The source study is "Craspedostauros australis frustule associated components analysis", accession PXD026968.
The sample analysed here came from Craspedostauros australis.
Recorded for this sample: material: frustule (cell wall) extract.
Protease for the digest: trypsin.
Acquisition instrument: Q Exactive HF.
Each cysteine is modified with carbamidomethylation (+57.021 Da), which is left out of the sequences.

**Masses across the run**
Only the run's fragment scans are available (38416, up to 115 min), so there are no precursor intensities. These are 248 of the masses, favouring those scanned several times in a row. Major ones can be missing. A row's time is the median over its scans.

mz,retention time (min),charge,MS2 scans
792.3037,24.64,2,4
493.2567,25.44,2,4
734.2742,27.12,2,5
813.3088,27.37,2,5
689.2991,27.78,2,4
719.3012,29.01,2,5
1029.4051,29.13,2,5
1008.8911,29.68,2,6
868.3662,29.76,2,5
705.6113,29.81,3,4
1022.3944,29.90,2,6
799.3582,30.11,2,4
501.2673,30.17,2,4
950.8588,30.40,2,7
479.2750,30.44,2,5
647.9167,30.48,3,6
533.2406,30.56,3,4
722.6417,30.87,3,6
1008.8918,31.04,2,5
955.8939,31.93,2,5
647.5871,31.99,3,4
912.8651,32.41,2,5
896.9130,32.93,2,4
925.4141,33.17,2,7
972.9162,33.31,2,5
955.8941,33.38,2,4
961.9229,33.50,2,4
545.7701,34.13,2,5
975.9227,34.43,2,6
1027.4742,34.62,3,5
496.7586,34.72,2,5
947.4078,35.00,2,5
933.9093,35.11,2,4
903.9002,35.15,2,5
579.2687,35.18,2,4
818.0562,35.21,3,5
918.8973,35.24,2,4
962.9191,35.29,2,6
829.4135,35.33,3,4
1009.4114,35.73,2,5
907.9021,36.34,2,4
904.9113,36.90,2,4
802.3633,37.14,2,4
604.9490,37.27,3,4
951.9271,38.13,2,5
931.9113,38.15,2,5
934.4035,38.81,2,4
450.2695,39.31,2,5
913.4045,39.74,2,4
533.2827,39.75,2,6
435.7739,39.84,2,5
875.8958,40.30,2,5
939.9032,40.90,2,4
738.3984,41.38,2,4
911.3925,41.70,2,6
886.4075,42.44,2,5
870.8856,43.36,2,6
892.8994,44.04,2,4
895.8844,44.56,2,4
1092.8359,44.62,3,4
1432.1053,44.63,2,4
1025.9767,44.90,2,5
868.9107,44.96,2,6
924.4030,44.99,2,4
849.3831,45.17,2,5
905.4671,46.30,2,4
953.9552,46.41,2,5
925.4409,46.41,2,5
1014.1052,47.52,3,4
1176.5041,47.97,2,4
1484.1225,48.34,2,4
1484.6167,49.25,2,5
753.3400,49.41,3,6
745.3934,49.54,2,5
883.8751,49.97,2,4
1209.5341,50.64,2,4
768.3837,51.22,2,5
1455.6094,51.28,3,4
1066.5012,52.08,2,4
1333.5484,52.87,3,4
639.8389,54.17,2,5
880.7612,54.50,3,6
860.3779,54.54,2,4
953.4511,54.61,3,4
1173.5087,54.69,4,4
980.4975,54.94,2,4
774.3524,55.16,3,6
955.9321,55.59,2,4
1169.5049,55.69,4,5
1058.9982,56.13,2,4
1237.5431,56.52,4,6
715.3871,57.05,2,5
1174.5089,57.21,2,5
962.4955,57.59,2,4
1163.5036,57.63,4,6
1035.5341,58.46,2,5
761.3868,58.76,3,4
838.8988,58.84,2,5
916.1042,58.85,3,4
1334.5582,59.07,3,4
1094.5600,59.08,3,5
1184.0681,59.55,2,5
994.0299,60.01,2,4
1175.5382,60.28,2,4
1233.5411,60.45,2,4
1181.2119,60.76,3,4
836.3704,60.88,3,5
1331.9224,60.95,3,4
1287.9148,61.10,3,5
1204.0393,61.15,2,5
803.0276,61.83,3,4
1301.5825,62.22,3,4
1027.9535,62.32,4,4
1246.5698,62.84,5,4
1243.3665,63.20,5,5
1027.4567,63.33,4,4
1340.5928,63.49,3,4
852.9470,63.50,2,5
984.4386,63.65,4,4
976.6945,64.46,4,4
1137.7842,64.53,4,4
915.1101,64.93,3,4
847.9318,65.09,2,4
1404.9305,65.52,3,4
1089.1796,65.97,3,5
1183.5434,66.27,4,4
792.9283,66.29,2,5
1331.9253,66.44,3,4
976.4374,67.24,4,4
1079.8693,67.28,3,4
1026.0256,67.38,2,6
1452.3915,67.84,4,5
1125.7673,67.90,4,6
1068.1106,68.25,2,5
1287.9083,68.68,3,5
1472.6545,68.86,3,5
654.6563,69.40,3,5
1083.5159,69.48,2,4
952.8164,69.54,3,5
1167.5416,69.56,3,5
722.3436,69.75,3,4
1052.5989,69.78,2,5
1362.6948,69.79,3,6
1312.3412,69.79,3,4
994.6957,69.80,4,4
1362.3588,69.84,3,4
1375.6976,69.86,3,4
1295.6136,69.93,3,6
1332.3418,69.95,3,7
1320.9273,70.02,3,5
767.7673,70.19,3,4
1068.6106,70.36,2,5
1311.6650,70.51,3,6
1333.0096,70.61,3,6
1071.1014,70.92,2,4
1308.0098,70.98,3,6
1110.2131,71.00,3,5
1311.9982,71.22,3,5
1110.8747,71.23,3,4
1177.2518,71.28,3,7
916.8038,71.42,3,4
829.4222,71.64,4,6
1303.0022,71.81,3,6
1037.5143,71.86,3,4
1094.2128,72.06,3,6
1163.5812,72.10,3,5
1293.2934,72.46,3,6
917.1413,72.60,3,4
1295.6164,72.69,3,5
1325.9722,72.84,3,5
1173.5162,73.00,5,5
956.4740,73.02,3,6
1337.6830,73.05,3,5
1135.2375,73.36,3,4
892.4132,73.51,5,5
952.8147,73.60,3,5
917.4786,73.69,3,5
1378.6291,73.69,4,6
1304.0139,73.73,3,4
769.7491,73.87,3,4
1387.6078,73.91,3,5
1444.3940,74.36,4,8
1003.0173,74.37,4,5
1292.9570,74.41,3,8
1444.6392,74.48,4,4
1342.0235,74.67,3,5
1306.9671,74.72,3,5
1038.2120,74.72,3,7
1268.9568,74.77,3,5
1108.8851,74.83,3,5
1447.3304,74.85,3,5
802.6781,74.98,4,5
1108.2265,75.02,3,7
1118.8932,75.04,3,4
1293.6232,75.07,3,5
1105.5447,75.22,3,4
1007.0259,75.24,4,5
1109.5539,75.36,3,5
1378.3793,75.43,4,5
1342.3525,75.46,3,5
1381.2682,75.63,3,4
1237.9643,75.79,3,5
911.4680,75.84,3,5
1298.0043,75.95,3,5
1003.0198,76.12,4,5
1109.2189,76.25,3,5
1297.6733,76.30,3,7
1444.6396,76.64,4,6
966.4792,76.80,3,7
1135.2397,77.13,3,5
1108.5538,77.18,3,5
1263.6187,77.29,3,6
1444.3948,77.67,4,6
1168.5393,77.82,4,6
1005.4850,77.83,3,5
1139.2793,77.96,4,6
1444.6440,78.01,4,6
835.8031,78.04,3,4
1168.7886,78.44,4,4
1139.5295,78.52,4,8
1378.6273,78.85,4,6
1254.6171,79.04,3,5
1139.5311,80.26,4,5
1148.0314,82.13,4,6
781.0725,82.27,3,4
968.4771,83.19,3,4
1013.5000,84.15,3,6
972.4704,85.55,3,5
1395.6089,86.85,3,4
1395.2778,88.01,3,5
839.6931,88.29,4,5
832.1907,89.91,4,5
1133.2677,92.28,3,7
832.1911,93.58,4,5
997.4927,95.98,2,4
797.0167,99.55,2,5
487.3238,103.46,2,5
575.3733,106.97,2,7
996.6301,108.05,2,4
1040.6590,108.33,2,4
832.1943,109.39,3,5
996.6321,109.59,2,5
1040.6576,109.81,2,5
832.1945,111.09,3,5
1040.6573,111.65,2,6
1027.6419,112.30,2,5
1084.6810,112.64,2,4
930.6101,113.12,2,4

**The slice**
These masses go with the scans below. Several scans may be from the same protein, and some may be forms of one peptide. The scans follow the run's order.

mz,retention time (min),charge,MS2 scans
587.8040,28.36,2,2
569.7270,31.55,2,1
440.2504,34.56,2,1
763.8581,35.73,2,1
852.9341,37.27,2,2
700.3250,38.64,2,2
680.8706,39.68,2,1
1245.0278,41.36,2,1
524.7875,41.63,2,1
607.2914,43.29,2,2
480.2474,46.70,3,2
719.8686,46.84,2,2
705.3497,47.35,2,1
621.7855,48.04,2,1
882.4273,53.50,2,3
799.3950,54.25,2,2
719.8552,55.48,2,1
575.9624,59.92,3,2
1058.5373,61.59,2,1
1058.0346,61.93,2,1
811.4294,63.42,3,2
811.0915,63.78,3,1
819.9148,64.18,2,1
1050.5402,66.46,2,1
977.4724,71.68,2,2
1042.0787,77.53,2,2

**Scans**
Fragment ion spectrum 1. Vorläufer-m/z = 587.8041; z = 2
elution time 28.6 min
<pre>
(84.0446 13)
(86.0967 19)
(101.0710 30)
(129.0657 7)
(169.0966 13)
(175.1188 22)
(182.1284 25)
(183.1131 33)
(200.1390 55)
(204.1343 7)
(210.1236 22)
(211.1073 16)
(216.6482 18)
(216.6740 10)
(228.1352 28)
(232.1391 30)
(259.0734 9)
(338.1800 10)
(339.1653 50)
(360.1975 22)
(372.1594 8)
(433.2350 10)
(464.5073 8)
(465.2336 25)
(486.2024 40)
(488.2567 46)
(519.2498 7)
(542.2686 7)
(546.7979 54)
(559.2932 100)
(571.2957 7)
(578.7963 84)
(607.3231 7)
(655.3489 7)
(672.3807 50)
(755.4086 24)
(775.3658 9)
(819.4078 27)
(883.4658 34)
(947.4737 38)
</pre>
Peak identities: 559.29 (y5); 578.80 (precursor-H2O^2); 200.14 (a2); 672.38 (y6); 339.17 (b3-NH3); 488.26 (y4); 486.20 (b4-NH3); 947.47 (y8); 232.14 (y2); 101.07 (a1); 228.14 (b2); 819.41 (y7); 175.12 (y1); 360.20 (y3); 210.12 (b2-H2O); 86.10 (immonium L/I); 211.11 (b2-NH3); 84.04 (immonium Q-NH3); 338.18 (b3-H2O); 542.27 (y5-NH3); 655.35 (y6-NH3)
Leading candidate: QVQM(ox)LAQQGR - 0.99
From: Helicase C-terminal domain-containing protein (CAUS1442_LOCUS13946, A0A7R9ZRZ1)

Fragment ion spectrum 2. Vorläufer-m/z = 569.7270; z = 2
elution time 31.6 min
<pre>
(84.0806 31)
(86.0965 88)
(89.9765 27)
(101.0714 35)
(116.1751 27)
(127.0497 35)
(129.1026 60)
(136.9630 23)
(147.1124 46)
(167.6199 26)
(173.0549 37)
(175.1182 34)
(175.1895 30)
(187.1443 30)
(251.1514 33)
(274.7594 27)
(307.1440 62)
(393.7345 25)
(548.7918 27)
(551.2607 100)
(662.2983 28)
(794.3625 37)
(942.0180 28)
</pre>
Peak identities: 551.26 (y4); 307.14 (y2); 129.10 (y1-H2O); 147.11 (y1); 173.05 (b2); 794.36 (y6); 84.08 (immonium K-NH3); 662.30 (y5-H2O)
Leading candidate: GDGDNEPFCK - 0.90
From: VWFA domain-containing protein (CAUS1442_LOCUS8585, A0A7R9ZPD5)

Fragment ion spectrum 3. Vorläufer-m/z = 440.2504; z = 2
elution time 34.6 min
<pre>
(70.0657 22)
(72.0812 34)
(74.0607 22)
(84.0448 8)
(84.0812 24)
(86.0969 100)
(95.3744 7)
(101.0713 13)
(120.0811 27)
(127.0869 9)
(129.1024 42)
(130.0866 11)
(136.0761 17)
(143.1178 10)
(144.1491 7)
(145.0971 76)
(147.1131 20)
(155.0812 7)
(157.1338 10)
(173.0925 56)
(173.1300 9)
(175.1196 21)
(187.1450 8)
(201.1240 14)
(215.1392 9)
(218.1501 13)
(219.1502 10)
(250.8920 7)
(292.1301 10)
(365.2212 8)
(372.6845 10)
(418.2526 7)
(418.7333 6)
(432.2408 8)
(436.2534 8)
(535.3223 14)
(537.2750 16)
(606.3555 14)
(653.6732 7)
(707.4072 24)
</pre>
Peak identities: 145.10 (a2); 173.09 (b2); 129.10 (y1-H2O); 72.08 (immonium V); 120.08 (immonium F); 84.08 (immonium K-NH3); 707.41 (y7); 74.06 (a1); 147.11 (y1); 201.12 (y2-NH3); 606.36 (y6); 535.32 (y5); 218.15 (y2); 130.09 (y1-NH3); 365.22 (y3); 436.25 (y4); 155.08 (b2-H2O)
Leading candidate: TATAVAFAK - 0.99
From: 30S ribosomal protein S9, chloroplastic (CAUS1442_LOCUS4305, A0A7R9WQL5)

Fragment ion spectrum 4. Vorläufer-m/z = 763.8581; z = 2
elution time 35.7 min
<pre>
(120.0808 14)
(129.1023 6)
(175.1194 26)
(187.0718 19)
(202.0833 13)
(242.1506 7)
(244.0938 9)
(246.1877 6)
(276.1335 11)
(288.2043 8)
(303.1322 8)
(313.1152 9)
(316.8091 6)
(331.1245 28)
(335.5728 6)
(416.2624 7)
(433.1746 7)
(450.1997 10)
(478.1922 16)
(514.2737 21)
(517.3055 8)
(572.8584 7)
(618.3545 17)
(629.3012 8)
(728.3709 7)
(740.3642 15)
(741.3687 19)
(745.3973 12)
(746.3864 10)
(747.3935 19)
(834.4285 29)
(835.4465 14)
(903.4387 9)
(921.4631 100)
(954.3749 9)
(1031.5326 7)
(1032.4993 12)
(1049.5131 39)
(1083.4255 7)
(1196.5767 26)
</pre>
Peak identities: 921.46 (y8); 1049.51 (y9); 834.43 (y7); 331.12 (b4); 1196.58 (y10); 175.12 (y1); 747.39 (y6); 187.07 (internal-GE); 618.35 (y5); 478.19 (b5); 120.08 (immonium F); 202.08 (b3); 1032.50 (y9-NH3); 276.13 (internal-FQ); 450.20 (a5); 313.12 (b4-H2O); 903.44 (y8-H2O); 244.09 (internal-GGE); 288.20 (y2); 517.31 (y4); 242.15 (internal-QI); 416.26 (y3)
Leading candidate: SGGEFQSSETTQIR - 0.99
From: a variant or close relative of Uncharacterized protein (CAUS1442_LOCUS8898, A0A7R9WX45)

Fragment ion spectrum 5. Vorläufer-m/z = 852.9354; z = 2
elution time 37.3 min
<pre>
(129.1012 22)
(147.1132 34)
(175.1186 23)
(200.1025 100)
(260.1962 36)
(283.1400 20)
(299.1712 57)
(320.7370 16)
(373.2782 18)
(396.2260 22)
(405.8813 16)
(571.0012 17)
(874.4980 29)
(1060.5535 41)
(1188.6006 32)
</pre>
Peak identities: 200.10 (b2); 299.17 (b3); 1060.55 (y10); 260.20 (y2); 147.11 (y1); 1188.60 (y11); 874.50 (y8); 129.10 (y1-H2O); 373.28 (y3)
Leading candidate: AQVAM(ox)QGENSSNVILK - 0.99
From: Coatomer subunit gamma (CAUS1442_LOCUS11373, A0A7R9WZS1)

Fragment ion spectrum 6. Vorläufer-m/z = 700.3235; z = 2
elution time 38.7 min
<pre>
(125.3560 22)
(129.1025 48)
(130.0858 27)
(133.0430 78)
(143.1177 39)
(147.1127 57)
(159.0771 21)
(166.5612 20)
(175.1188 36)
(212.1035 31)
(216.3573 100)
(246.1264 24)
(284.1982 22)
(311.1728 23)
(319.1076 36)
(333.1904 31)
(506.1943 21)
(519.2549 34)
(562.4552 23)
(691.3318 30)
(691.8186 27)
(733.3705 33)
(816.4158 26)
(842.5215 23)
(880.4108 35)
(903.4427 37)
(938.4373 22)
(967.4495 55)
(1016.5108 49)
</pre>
Peak identities: 133.04 (immonium C(cam)); 967.45 (y9); 175.12 (y1); 319.11 (b3); 880.41 (y8); 519.25 (y5); 733.37 (y7); 333.19 (y3); 816.42 (y8-CH4SO); 159.08 (b2)
Leading candidate: SACLSM(ox)TIADTGR via the M+1 peak - 0.99
From: Uncharacterized protein (CAUS1442_LOCUS8898, A0A7R9WX45)

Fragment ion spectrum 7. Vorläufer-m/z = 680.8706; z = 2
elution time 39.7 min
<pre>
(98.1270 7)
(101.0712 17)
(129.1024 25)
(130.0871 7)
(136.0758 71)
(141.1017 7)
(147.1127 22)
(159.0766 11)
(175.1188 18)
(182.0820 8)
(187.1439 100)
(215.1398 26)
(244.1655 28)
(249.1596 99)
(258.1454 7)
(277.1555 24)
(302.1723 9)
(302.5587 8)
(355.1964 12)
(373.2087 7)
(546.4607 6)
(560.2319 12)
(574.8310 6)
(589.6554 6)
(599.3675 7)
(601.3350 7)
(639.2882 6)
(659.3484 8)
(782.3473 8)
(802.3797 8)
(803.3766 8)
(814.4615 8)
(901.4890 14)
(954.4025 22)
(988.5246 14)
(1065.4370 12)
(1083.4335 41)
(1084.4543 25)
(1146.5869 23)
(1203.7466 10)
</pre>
Peak identities: 187.14 (a2); 244.17 (y2); 215.14 (b2); 129.10 (y1-H2O); 1146.59 (y12); 147.11 (y1); 901.49 (y9); 988.52 (b11); 355.20 (b4-H2O); 302.17 (b3); 814.46 (y8); 373.21 (b4); 130.09 (y1-NH3); 599.37 (y5)
Leading candidate: TLSASSGGTIIEPK - 0.99
From: Replication factor A C-terminal domain-containing protein (CAUS1442_LOCUS6311, A0A6T6FF70)

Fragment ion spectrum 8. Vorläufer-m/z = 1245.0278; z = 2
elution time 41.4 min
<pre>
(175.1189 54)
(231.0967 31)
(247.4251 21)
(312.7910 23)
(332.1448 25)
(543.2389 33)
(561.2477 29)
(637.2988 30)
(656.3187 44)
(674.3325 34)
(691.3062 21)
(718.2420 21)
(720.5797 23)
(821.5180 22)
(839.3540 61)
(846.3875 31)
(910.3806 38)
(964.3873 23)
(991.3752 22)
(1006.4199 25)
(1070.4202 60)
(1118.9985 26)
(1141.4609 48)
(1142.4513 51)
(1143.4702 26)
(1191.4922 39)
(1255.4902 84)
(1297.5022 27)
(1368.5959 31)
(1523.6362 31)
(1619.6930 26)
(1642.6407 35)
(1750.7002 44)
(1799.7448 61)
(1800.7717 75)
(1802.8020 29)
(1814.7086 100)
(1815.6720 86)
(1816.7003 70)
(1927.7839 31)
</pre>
Peak identities: 1814.71 (y16); 1255.49 (y11); 839.35 (y7); 1070.42 (y9); 175.12 (y1); 1141.46 (y10); 1750.70 (y16-CH4SO); 656.32 (b6-H2O); 910.38 (y8); 1642.64 (y14); 674.33 (b6); 543.24 (b5-H2O); 1927.78 (y17); 1368.60 (y12); 231.10 (b2); 846.39 (b8); 637.30 (y5); 561.25 (b5); 332.14 (b3); 1006.42 (b9); 964.39 (y17^2)
Leading candidate: TETTQIGDCNLNACASDESM(ox)VR via the M+1 peak - 0.99
From: Uncharacterized protein (CAUS1442_LOCUS8898, A0A7R9WX45)

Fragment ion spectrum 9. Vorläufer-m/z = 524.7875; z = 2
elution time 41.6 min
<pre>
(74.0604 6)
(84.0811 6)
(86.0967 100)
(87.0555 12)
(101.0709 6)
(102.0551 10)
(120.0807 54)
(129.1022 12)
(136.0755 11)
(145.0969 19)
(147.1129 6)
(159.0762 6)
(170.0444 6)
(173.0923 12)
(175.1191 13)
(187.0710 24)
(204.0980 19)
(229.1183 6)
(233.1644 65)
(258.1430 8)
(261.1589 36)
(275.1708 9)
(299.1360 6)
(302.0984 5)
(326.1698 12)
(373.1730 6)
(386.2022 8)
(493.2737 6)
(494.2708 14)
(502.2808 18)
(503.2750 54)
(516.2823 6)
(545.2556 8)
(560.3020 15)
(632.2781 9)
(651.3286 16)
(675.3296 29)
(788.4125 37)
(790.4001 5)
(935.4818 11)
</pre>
Peak identities: 86.10 (immonium L/I); 233.16 (a2); 120.08 (immonium F); 788.41 (y7); 261.16 (b2); 675.33 (y6); 560.30 (y5); 129.10 (y1-H2O); 935.48 (y8); 102.06 (immonium E); 275.17 (y2); 386.20 (y3-H2O); 258.14 (y2-NH3); 147.11 (y1); 101.07 (immonium Q); 84.08 (immonium K-NH3); 229.12 (internal-ID)
Leading candidate: IFIDGVEQK - 0.99
From: Uncharacterized protein (CAUS1442_LOCUS8898, A0A7R9WX45)

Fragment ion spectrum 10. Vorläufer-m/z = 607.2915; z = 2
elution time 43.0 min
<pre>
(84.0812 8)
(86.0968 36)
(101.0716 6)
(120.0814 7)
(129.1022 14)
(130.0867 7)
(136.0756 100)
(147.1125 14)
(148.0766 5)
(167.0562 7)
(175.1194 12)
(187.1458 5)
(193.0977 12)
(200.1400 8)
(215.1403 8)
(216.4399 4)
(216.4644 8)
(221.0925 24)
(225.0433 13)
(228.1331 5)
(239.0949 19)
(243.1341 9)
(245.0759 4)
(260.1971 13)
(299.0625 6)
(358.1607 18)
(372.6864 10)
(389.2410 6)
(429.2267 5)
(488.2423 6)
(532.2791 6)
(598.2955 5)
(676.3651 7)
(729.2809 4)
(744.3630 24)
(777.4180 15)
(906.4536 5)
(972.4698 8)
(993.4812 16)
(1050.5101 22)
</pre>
Peak identities: 136.08 (immonium Y); 86.10 (immonium L/I); 221.09 (b2); 1050.51 (y9); 993.48 (y8); 777.42 (y6); 129.10 (y1-H2O); 147.11 (y1); 260.20 (y2); 193.10 (a2); 243.13 (internal-EL); 215.14 (internal-EL-CO); 84.08 (immonium K-NH3); 676.37 (y5); 130.09 (y1-NH3); 488.24 (y8-H2O^2); 389.24 (y3); 906.45 (y7)
Leading candidate: YGSETTWELK - 0.99
From: Uncharacterized protein (CAUS1442_LOCUS8898, A0A7R9WX45)

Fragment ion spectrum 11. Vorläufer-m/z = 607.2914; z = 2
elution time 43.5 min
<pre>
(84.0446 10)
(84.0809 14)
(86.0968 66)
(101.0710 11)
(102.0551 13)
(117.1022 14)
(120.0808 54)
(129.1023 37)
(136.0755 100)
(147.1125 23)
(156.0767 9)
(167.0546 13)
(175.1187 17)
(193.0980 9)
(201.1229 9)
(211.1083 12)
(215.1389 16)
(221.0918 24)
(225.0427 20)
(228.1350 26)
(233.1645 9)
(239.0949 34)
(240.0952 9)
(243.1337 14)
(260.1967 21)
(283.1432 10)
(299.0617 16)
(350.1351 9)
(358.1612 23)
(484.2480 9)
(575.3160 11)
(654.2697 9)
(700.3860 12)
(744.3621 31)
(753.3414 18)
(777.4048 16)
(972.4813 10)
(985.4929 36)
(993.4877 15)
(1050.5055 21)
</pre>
The same precursor as scan 10. The peaks in common include that scan's b2, y1, y2, y6, y8 and y9.
Peak identities: 136.08 (immonium Y); 86.10 (immonium L/I); 129.10 (y1-H2O); 221.09 (b2); 147.11 (y1); 260.20 (y2); 1050.51 (y9); 777.40 (y6); 993.49 (y8); 84.08 (immonium K-NH3); 102.06 (immonium E); 575.32 (y4); 84.04 (immonium E-H2O); 193.10 (a2)
Leading candidate: YGSETTWELK - 0.99
From: Uncharacterized protein (CAUS1442_LOCUS8898, A0A7R9WX45)

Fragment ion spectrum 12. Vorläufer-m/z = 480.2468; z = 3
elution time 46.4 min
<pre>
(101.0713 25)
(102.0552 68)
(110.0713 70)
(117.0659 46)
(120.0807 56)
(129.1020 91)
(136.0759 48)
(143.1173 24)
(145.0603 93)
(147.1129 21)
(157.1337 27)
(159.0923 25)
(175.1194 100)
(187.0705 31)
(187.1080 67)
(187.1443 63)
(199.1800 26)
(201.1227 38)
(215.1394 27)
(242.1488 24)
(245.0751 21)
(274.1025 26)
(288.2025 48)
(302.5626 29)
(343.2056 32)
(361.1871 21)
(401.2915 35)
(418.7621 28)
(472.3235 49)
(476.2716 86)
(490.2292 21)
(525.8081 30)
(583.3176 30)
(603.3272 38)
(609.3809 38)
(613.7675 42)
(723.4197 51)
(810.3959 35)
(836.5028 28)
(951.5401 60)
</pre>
Peak identities: 175.12 (y1); 145.06 (b2); 476.27 (y8^2); 110.07 (immonium H); 102.06 (immonium E); 951.54 (y8); 723.42 (y6); 472.32 (y4); 288.20 (y2); 117.07 (a2); 609.38 (y5); 401.29 (y3); 187.07 (internal-GE); 583.32 (y10^2); 525.81 (y9^2); 418.76 (y7^2); 836.50 (y7); 274.10 (b3); 245.08 (internal-ED)
Leading candidate: SGEDVDINHALIR - 0.99
From: Helicase C-terminal domain-containing protein (CAUS1442_LOCUS13946, A0A7R9ZRZ1)

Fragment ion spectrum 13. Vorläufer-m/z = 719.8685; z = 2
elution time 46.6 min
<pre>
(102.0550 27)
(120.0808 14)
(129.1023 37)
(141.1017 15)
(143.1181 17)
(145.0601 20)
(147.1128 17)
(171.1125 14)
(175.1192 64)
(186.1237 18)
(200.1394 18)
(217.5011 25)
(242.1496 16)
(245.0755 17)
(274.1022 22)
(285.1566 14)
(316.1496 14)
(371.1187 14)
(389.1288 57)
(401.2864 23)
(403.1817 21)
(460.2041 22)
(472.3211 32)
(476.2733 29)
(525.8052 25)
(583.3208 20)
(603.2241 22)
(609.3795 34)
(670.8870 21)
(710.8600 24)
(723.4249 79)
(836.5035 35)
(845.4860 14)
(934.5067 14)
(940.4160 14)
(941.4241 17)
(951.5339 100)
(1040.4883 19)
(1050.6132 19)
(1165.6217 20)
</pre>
Same neutral mass as scan 12, in a different charge state and at about the same time. The peaks in common include that scan's y4, y5, y6, y7, y8, y8^2, y9^2 and y10^2.
Peak identities: 951.53 (y8); 723.42 (y6); 175.12 (y1); 389.13 (b4); 836.50 (y7); 609.38 (y5); 472.32 (y4); 476.27 (y8^2); 102.06 (immonium E); 525.81 (y9^2); 710.86 (precursor-H2O^2); 401.29 (y3); 603.22 (b6); 274.10 (b3); 583.32 (y10^2); 1165.62 (y10); 145.06 (b2); 1050.61 (y9); 245.08 (internal-ED); 371.12 (b4-H2O); 934.51 (y8-NH3)
Leading candidate: SGEDVDINHALIR - 0.99
From: Helicase C-terminal domain-containing protein (CAUS1442_LOCUS13946, A0A7R9ZRZ1)

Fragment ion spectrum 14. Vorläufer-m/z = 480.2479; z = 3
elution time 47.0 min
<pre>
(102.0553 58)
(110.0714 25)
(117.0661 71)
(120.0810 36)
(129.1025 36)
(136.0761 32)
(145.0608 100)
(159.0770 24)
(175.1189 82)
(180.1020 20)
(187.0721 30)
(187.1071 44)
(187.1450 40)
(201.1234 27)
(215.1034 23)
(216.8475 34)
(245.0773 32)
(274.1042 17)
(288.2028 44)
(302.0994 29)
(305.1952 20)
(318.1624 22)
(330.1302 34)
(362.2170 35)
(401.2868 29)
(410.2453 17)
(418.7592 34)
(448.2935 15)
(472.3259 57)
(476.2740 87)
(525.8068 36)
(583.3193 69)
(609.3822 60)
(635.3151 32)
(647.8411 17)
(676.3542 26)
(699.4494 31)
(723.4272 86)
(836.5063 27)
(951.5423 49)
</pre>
The same neutral mass as scan 13, in a different charge state and at about the same time. The peaks in common include that scan's y4, y5, y6, y7, y8, y8^2, y9^2 and y10^2.
Peak identities: 145.06 (b2); 476.27 (y8^2); 723.43 (y6); 175.12 (y1); 117.07 (a2); 583.32 (y10^2); 609.38 (y5); 102.06 (immonium E); 472.33 (y4); 951.54 (y8); 288.20 (y2); 187.11 (internal-DV-CO); 525.81 (y9^2); 362.22 (y6^2); 330.13 (internal-DVD); 418.76 (y7^2); 245.08 (internal-ED); 187.07 (internal-GE); 401.29 (y3); 302.10 (internal-GED); 836.51 (y7); 676.35 (y12^2); 110.07 (immonium H); 159.08 (internal-GE-CO); 215.10 (internal-DV); 305.20 (y5^2); 274.10 (b3); 410.25 (y7-NH3^2); 647.84 (y11^2)
Leading candidate: SGEDVDINHALIR - 0.99
From: Helicase C-terminal domain-containing protein (CAUS1442_LOCUS13946, A0A7R9ZRZ1)

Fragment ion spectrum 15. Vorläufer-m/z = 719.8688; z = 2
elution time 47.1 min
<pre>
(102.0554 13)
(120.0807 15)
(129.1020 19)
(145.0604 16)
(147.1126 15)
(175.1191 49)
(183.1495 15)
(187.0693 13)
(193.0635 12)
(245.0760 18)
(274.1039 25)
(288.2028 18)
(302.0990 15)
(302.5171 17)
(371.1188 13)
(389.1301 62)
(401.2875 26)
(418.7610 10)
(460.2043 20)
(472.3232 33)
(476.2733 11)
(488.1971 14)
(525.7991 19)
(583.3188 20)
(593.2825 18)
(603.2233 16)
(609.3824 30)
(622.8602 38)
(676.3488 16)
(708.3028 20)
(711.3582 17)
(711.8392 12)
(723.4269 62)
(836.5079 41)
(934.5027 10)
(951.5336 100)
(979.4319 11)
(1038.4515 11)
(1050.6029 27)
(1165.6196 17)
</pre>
The same precursor as scan 13. Recurring here: scan 13's y6, y7, y8, y8^2, y9, y9^2, y10 and y10^2.
Peak identities: 951.53 (y8); 723.43 (y6); 389.13 (b4); 175.12 (y1); 836.51 (y7); 472.32 (y4); 609.38 (y5); 1050.60 (y9); 401.29 (y3); 274.10 (b3); 583.32 (y10^2); 460.20 (a5); 525.80 (y9^2); 245.08 (internal-ED); 288.20 (y2); 711.36 (precursor-NH3^2); 1165.62 (y10); 603.22 (b6); 676.35 (y12^2); 145.06 (b2); 302.10 (internal-GED); 488.20 (b5); 371.12 (b4-H2O); 187.07 (internal-GE); 102.06 (immonium E); 1038.45 (b10); 476.27 (y8^2); 418.76 (y7^2); 934.50 (y8-NH3)
Leading candidate: SGEDVDINHALIR - 0.99
From: Helicase C-terminal domain-containing protein (CAUS1442_LOCUS13946, A0A7R9ZRZ1)

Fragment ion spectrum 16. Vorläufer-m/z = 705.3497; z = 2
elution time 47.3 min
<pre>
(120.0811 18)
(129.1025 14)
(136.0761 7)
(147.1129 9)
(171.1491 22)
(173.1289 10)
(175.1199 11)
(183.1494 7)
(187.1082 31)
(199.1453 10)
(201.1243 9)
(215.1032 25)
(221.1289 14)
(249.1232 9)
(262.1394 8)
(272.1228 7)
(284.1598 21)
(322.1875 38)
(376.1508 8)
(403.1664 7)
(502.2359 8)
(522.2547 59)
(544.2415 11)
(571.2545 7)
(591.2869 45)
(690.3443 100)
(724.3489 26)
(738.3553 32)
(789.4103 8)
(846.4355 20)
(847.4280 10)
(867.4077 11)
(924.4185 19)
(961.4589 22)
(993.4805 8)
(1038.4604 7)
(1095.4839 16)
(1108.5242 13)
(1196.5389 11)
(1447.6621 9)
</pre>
Peak identities: 690.34 (y6); 522.25 (y4); 961.46 (y9); 284.16 (b3-H2O); 846.44 (y8); 120.08 (immonium F); 221.13 (internal-TF-CO); 129.10 (y1-H2O); 1108.52 (y10); 544.24 (internal-PAPYD); 173.13 (a2); 147.11 (y1); 249.12 (internal-TF); 201.12 (b2); 376.15 (internal-PYD); 789.41 (y7); 262.14 (y2); 272.12 (internal-DGV); 136.08 (immonium Y)
Leading candidate: LSTFDGVPAPYDK - 0.99
From: 60S ribosomal protein L13a (CAUS1442_LOCUS9532, A0A7R9ZPD1)

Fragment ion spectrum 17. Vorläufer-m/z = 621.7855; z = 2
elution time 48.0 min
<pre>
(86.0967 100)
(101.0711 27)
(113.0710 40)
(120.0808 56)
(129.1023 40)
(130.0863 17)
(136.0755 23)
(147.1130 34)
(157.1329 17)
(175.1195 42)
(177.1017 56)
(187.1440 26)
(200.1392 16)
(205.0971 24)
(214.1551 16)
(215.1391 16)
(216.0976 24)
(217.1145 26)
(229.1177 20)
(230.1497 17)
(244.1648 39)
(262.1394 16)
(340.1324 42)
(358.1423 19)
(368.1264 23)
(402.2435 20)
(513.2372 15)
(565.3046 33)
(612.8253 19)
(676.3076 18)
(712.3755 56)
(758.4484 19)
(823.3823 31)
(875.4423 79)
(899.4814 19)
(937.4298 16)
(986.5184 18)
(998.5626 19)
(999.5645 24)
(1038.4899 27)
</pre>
Peak identities: 86.10 (immonium L/I); 177.10 (a2); 120.08 (immonium F); 129.10 (y1-H2O); 147.11 (y1); 823.38 (y7); 205.10 (b2); 676.31 (y6); 130.09 (y1-NH3); 262.14 (y2); 937.43 (y8)
Leading candidate: GFTNFDDALDK - 0.95
From: VWFA domain-containing protein (CAUS1442_LOCUS8585, A0A7R9ZPD5)

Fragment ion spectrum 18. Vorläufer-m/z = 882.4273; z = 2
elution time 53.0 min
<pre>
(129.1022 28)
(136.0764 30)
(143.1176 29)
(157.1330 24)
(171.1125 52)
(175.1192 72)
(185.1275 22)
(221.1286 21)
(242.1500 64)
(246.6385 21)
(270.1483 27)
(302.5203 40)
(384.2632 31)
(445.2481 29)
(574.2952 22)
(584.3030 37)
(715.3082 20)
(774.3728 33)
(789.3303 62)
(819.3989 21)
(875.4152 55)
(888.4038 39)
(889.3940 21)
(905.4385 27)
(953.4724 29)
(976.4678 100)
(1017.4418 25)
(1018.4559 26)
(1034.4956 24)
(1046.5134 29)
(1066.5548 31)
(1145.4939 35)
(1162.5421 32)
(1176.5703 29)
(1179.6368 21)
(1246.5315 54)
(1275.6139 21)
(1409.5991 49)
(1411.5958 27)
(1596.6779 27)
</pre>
Peak identities: 175.12 (y1); 242.15 (b3); 789.33 (y6); 1246.53 (y10); 171.11 (b2); 1409.60 (y11); 888.40 (y7); 1145.49 (y9); 136.08 (immonium Y); 143.12 (a2); 1017.44 (y8)
Leading candidate: GIAIYTQEVGFSCYR - 0.99
From: Helicase C-terminal domain-containing protein (CAUS1442_LOCUS13946, A0A7R9ZRZ1)

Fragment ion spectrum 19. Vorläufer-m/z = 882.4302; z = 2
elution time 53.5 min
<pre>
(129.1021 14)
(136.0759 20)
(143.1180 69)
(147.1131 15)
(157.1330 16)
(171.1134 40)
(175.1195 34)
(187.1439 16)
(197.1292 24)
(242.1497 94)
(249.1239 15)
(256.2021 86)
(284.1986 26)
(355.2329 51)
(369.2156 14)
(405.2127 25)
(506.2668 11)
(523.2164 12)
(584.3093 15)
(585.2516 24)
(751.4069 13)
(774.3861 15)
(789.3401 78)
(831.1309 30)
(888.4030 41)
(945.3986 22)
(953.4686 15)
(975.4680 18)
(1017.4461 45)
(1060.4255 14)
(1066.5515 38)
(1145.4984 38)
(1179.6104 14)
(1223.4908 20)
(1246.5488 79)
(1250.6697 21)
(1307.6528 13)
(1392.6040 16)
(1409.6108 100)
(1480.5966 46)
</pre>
Same precursor as scan 18. The peaks in common include that scan's b3, y1, y6, y7, y8, y9, y10 and y11.
Peak identities: 1409.61 (y11); 242.15 (b3); 1246.55 (y10); 789.34 (y6); 143.12 (a2); 355.23 (b4); 1017.45 (y8); 888.40 (y7); 171.11 (b2); 1145.50 (y9); 175.12 (y1); 585.25 (y4); 136.08 (immonium Y); 1392.60 (y11-NH3); 1179.61 (b11)
Leading candidate: GIAIYTQEVGFSCYR - 0.90
From: Helicase C-terminal domain-containing protein (CAUS1442_LOCUS13946, A0A7R9ZRZ1)

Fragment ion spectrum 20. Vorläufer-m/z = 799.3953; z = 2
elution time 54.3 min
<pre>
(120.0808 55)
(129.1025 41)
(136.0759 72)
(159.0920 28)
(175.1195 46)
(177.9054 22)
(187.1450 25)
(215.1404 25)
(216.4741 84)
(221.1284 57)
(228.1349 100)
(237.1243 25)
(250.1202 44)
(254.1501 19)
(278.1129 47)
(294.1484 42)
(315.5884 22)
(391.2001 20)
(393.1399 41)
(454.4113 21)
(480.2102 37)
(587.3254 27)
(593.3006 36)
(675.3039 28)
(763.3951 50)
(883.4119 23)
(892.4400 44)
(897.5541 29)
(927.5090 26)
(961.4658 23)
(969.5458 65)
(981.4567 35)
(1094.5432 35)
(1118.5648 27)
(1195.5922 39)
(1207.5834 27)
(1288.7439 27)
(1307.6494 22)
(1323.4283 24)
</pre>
Peak identities: 228.13 (b2); 136.08 (immonium Y); 763.40 (y7); 892.44 (y8); 294.15 (y2); 129.10 (y1-H2O); 480.21 (y4); 593.30 (y5); 1207.58 (y11); 1118.56 (b10); 927.51 (y9-CH4SO); 391.20 (b3)
Leading candidate: INYSEVEGIIADM(ox)K - 0.90
From: Helicase C-terminal domain-containing protein (CAUS1442_LOCUS13946, A0A7R9ZRZ1)

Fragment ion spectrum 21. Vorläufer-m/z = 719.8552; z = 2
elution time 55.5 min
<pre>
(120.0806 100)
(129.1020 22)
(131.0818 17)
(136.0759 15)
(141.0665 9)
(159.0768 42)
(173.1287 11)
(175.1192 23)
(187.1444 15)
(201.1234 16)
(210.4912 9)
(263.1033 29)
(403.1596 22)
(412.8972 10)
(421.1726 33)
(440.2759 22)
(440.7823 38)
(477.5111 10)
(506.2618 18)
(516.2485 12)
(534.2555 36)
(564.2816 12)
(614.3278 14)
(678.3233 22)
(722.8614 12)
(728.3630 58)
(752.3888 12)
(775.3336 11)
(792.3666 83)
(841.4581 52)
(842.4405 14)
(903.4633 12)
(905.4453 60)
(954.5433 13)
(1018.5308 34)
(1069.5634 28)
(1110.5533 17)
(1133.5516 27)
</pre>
Peak identities: 120.08 (immonium F); 792.37 (y6); 905.45 (y7); 728.36 (y6-CH4SO); 841.46 (y7-CH4SO); 159.08 (b2); 534.26 (b5); 1018.53 (y8); 421.17 (b4); 263.10 (internal-FD); 1069.56 (y9-CH4SO); 1133.55 (y9); 175.12 (y1); 678.32 (y5); 403.16 (b4-H2O); 506.26 (a5); 131.08 (a2); 614.33 (y5-CH4SO); 516.25 (b5-H2O); 564.28 (y4); 775.33 (y6-NH3); 141.07 (b2-H2O)
Leading candidate: SAFDLINNELM(ox)R - 0.99
From: Uncharacterized protein (CAUS1442_LOCUS4140, A0A7R9WQF7)

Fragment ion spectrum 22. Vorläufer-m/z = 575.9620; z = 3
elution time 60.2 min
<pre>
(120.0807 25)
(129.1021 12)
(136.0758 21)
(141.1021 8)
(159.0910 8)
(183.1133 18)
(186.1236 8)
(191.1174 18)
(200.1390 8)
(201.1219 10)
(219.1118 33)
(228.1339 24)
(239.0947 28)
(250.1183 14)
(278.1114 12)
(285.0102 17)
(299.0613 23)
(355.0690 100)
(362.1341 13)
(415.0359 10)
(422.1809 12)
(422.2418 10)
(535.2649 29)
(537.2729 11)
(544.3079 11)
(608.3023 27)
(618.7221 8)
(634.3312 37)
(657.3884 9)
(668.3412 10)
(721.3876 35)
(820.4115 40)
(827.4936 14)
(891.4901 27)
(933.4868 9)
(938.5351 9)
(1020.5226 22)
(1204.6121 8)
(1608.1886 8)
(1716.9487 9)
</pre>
Against scan 20, the neutral mass is about 128.09 Da heavier. The peaks in common include that scan's b2. Moved by the same mass: that scan's y2 to 422.24 (y3 here), y4 to 608.30 (y5 here), y5 to 721.39 (y6 here), y7 to 891.49 (y8 here), y8 to 1020.52 (y9 here).
Peak identities: 721.39 (y6); 608.30 (y5); 891.49 (y8); 228.13 (b2); 1020.52 (y9); 136.08 (immonium Y); 827.49 (y8-CH4SO); 129.10 (y1-H2O); 544.31 (y5-CH4SO); 537.27 (y4); 422.24 (y3); 668.34 (y12^2); 657.39 (y6-CH4SO); 200.14 (a2)
Leading candidate: INYSEVEGIIADM(ox)KK - 0.99
From: Helicase C-terminal domain-containing protein (CAUS1442_LOCUS13946, A0A7R9ZRZ1)

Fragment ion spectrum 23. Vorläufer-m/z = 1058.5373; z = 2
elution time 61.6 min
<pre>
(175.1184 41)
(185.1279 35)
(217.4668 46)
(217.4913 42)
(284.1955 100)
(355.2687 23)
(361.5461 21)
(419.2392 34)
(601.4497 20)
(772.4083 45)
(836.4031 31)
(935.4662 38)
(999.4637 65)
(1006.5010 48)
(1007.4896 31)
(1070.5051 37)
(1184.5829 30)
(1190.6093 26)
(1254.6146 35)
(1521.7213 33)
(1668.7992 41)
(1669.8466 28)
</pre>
Peak identities: 284.20 (b3); 999.46 (y8); 1006.50 (y9-CH4SO); 772.41 (y7-CH4SO); 175.12 (y1); 1668.80 (y15-CH4SO); 935.47 (y8-CH4SO); 1070.51 (y9); 1254.61 (y11); 185.13 (b2); 419.24 (y3); 1521.72 (y14-CH4SO); 836.40 (y7)
Leading candidate: LAVVFSDEALAYGVNM(ox)PFR via the M+1 peak - 0.90
From: Helicase C-terminal domain-containing protein (CAUS1442_LOCUS13946, A0A7R9ZRZ1)

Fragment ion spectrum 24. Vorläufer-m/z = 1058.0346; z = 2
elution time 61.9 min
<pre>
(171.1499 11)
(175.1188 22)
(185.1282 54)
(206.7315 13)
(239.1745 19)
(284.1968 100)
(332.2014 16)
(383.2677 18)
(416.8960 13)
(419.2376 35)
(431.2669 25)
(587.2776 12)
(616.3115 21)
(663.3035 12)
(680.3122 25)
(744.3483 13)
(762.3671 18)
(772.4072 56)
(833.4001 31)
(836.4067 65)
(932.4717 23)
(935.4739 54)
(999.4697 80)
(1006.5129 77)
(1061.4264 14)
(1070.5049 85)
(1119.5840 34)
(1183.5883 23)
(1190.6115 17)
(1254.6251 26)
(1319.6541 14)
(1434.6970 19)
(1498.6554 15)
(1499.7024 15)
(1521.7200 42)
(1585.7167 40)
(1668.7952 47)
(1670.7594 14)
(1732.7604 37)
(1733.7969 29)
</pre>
Peak identities: 284.20 (b3); 1070.50 (y9); 999.47 (y8); 1006.51 (y9-CH4SO); 836.41 (y7); 772.41 (y7-CH4SO); 185.13 (b2); 935.47 (y8-CH4SO); 1668.80 (y15-CH4SO); 1585.72 (y14); 419.24 (y3); 1254.63 (y11); 680.31 (y5); 1183.59 (y10); 932.47 (b9); 175.12 (y1); 1434.70 (y13-CH4SO); 383.27 (b4); 762.37 (y6-NH3)
Leading candidate: LAVVFSDEALAYGVNM(ox)PFR - 0.99
From: Helicase C-terminal domain-containing protein (CAUS1442_LOCUS13946, A0A7R9ZRZ1)

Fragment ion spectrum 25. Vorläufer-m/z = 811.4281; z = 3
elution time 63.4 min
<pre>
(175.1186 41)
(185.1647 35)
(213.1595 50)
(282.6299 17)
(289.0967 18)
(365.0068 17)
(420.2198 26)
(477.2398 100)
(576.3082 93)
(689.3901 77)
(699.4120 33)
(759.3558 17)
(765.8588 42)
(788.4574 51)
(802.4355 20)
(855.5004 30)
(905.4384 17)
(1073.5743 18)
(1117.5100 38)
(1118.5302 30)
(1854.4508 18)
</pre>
Peak identities: 477.24 (y5); 576.31 (y6); 689.39 (y7); 788.46 (y8); 213.16 (b2); 765.86 (b14^2); 175.12 (y1); 185.16 (a2); 420.22 (y4)
Leading candidate: VLEDSDLGKSEIDEIVLVGGSTR via the M+1 peak - 0.90
From: Uncharacterized protein (CAUS1442_LOCUS7001, A0A7R9WV66)

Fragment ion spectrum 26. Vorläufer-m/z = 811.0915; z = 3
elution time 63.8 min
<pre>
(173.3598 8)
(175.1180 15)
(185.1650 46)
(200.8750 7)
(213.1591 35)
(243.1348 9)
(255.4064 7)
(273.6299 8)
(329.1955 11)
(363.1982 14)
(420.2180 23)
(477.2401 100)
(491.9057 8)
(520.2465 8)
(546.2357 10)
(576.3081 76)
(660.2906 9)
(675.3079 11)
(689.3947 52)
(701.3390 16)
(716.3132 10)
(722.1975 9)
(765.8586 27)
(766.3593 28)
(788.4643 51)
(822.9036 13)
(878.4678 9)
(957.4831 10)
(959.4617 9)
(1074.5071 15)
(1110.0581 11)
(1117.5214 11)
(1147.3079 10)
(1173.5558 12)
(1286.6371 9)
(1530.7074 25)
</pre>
Peak identities: 477.24 (y5); 576.31 (y6); 689.39 (y7); 788.46 (y8); 185.17 (a2); 213.16 (b2); 766.36 (b14^2 isotope); 765.86 (b14^2); 1530.71 (b14); 420.22 (y4); 701.34 (b13^2); 175.12 (y1); 363.20 (y3); 1173.56 (b11); 1110.06 (y21^2); 957.48 (b9); 1286.64 (b12); 878.47 (y17-NH3^2); 243.13 (internal-LE)
Leading candidate: VLEDSDLGKSEIDEIVLVGGSTR - 0.99
From: Uncharacterized protein (CAUS1442_LOCUS7001, A0A7R9WV66)

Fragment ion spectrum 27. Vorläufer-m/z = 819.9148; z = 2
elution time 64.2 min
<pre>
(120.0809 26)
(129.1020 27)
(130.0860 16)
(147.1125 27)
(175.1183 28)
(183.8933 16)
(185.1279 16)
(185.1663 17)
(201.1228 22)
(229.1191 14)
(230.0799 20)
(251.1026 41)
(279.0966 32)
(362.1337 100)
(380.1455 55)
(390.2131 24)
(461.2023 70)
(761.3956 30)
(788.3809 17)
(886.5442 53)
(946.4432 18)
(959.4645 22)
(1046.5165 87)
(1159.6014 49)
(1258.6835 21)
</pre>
Peak identities: 362.13 (b3-H2O); 1046.52 (y10); 461.20 (b4-H2O); 380.15 (b3); 1159.60 (y11); 251.10 (a2); 279.10 (b2); 761.40 (y7); 129.10 (y1-H2O); 147.11 (y1); 390.21 (y3); 201.12 (internal-TV); 1258.68 (y12); 185.13 (internal-LA); 130.09 (y1-NH3); 229.12 (internal-DL)
Leading candidate: DYTVIGDLANSVGWK via the M+1 peak - 0.99
From: 60S ribosomal protein L13a (CAUS1442_LOCUS9532, A0A7R9ZPD1)

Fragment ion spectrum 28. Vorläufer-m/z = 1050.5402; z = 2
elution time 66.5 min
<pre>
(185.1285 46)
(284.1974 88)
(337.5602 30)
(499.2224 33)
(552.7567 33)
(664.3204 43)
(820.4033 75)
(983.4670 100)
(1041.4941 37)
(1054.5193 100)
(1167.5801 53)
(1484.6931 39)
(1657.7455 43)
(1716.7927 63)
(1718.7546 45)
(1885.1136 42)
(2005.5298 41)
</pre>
Peak identities: 983.47 (y8); 1054.52 (y9); 284.20 (b3); 820.40 (y7); 1716.79 (y15); 1167.58 (y10); 185.13 (b2); 664.32 (y5)
Leading candidate: LAVVFSDEALAYGVNMPFR via the M+1 peak - 0.90
From: Helicase C-terminal domain-containing protein (CAUS1442_LOCUS13946, A0A7R9ZRZ1)

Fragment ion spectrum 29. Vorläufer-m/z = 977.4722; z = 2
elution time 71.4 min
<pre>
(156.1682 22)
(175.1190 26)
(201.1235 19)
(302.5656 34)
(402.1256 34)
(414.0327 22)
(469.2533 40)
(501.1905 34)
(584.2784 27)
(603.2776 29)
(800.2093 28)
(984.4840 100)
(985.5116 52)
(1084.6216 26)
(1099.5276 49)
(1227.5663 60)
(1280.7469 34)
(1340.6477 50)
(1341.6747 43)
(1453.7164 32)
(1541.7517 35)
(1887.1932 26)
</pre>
Peak identities: 984.48 (y8); 1227.57 (y10); 1340.65 (y11); 1099.53 (y9); 469.25 (y3); 402.13 (b4); 501.19 (b5); 1453.72 (y12); 584.28 (y4); 175.12 (y1)
Leading candidate: NGDDVLLQDGPFVDFFR - 0.99
From: a variant or close relative of Uncharacterized protein (CAUS1442_LOCUS8898, A0A7R9WX45)

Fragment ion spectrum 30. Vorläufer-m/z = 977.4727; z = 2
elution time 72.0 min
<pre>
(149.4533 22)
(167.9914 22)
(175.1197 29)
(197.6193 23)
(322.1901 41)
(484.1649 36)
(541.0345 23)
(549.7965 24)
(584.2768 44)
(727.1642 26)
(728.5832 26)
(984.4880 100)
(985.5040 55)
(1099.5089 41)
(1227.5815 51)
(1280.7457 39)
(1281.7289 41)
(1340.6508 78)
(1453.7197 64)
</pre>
The same precursor as scan 29. Shared peaks include that scan's y1, y4, y8, y9, y10, y11 and y12.
Peak identities: 984.49 (y8); 1340.65 (y11); 1453.72 (y12); 1227.58 (y10); 584.28 (y4); 322.19 (y2); 1099.51 (y9); 484.16 (b5-NH3); 175.12 (y1)
Leading candidate: NGDDVLLQDGPFVDFFR - 0.99
From: a variant or close relative of Uncharacterized protein (CAUS1442_LOCUS8898, A0A7R9WX45)

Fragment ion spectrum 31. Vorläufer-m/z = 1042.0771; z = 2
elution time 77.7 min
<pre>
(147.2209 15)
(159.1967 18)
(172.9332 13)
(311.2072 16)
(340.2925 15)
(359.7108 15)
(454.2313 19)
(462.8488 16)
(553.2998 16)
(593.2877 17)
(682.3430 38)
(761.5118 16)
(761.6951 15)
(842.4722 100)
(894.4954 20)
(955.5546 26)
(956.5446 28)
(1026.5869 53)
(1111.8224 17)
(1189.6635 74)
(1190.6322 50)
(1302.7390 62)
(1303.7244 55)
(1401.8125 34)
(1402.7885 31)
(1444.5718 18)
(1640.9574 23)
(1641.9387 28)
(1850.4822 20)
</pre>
Peak identities: 842.47 (y8); 1189.66 (y11); 1302.74 (y12); 1026.59 (y10); 682.34 (b7); 1401.81 (y13); 955.55 (y9); 1640.96 (y16); 894.50 (b9); 593.29 (b6-H2O)
Leading candidate: EVVDPAAVIYAIPELASLGR - 0.90
From: Coatomer subunit gamma (CAUS1442_LOCUS11373, A0A7R9WZS1)

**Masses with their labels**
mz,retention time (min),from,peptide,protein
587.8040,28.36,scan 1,QVQM(ox)LAQQGR,Helicase C-terminal domain-containing protein (A0A7R9ZRZ1)
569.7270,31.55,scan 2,GDGDNEPFCK,VWFA domain-containing protein (A0A7R9ZPD5)
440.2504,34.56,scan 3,TATAVAFAK,"30S ribosomal protein S9, chloroplastic (A0A7R9WQL5)"
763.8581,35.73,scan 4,SGGEFQSSETTQIR,a variant or close relative of Uncharacterized protein (A0A7R9WX45)
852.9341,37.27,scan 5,AQVAM(ox)QGENSSNVILK,Coatomer subunit gamma (A0A7R9WZS1)
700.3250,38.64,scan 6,SACLSM(ox)TIADTGR via the M+1 peak,Uncharacterized protein (A0A7R9WX45)
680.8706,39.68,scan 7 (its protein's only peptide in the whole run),TLSASSGGTIIEPK,Replication factor A C-terminal domain-containing protein (A0A6T6FF70) (rests on one peptide)
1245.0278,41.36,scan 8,TETTQIGDCNLNACASDESM(ox)VR via the M+1 peak,Uncharacterized protein (A0A7R9WX45)
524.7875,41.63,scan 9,IFIDGVEQK,Uncharacterized protein (A0A7R9WX45)
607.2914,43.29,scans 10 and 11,YGSETTWELK,Uncharacterized protein (A0A7R9WX45)
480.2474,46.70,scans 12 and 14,SGEDVDINHALIR,Helicase C-terminal domain-containing protein (A0A7R9ZRZ1)
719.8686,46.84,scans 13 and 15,SGEDVDINHALIR,Helicase C-terminal domain-containing protein (A0A7R9ZRZ1)
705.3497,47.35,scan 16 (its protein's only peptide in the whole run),LSTFDGVPAPYDK,60S ribosomal protein L13a (A0A7R9ZPD1) (rests on one peptide)
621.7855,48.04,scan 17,GFTNFDDALDK,VWFA domain-containing protein (A0A7R9ZPD5)
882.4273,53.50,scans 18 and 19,GIAIYTQEVGFSCYR,Helicase C-terminal domain-containing protein (A0A7R9ZRZ1)
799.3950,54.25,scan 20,INYSEVEGIIADM(ox)K,Helicase C-terminal domain-containing protein (A0A7R9ZRZ1)
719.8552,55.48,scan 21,SAFDLINNELM(ox)R,Uncharacterized protein (A0A7R9WQF7)
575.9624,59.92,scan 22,INYSEVEGIIADM(ox)KK,Helicase C-terminal domain-containing protein (A0A7R9ZRZ1)
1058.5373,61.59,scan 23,LAVVFSDEALAYGVNM(ox)PFR via the M+1 peak,Helicase C-terminal domain-containing protein (A0A7R9ZRZ1)
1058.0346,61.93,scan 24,LAVVFSDEALAYGVNM(ox)PFR,Helicase C-terminal domain-containing protein (A0A7R9ZRZ1)
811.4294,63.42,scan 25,VLEDSDLGKSEIDEIVLVGGSTR via the M+1 peak,Uncharacterized protein (A0A7R9WV66)
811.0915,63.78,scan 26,VLEDSDLGKSEIDEIVLVGGSTR,Uncharacterized protein (A0A7R9WV66)
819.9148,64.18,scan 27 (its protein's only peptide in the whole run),DYTVIGDLANSVGWK via the M+1 peak,60S ribosomal protein L13a (A0A7R9ZPD1) (rests on one peptide)
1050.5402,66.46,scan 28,LAVVFSDEALAYGVNMPFR via the M+1 peak,Helicase C-terminal domain-containing protein (A0A7R9ZRZ1)
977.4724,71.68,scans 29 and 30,NGDDVLLQDGPFVDFFR,a variant or close relative of Uncharacterized protein (A0A7R9WX45)
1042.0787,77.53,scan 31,EVVDPAAVIYAIPELASLGR,Coatomer subunit gamma (A0A7R9WZS1)

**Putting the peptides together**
- Scans 1, 12, 13, 14, 15, 18, 19, 20, 22, 23, 24 and 28: 6 peptides of Helicase C-terminal domain-containing protein (CAUS1442_LOCUS13946, A0A7R9ZRZ1). These scans cover residues 23-50, 55-69 and 71-99 of its 145 residues.
- Scans 2 and 17: 2 peptides of VWFA domain-containing protein (CAUS1442_LOCUS8585, A0A7R9ZPD5). These scans cover residues 471-481 and 516-525 of its 586 residues.
- Scans 4, 6, 8, 9, 10, 11, 29 and 30: 6 peptides of Uncharacterized protein (CAUS1442_LOCUS8898, A0A7R9WX45) or of its close relatives.
- Scans 5 and 31: 2 peptides of Coatomer subunit gamma (CAUS1442_LOCUS11373, A0A7R9WZS1). These scans cover residues 29-48 and 265-280 of its 299 residues.
- Scans 16 and 27: 2 peptides of 60S ribosomal protein L13a (CAUS1442_LOCUS9532, A0A7R9ZPD1). These scans cover residues 10-22 and 42-56 of its 109 residues.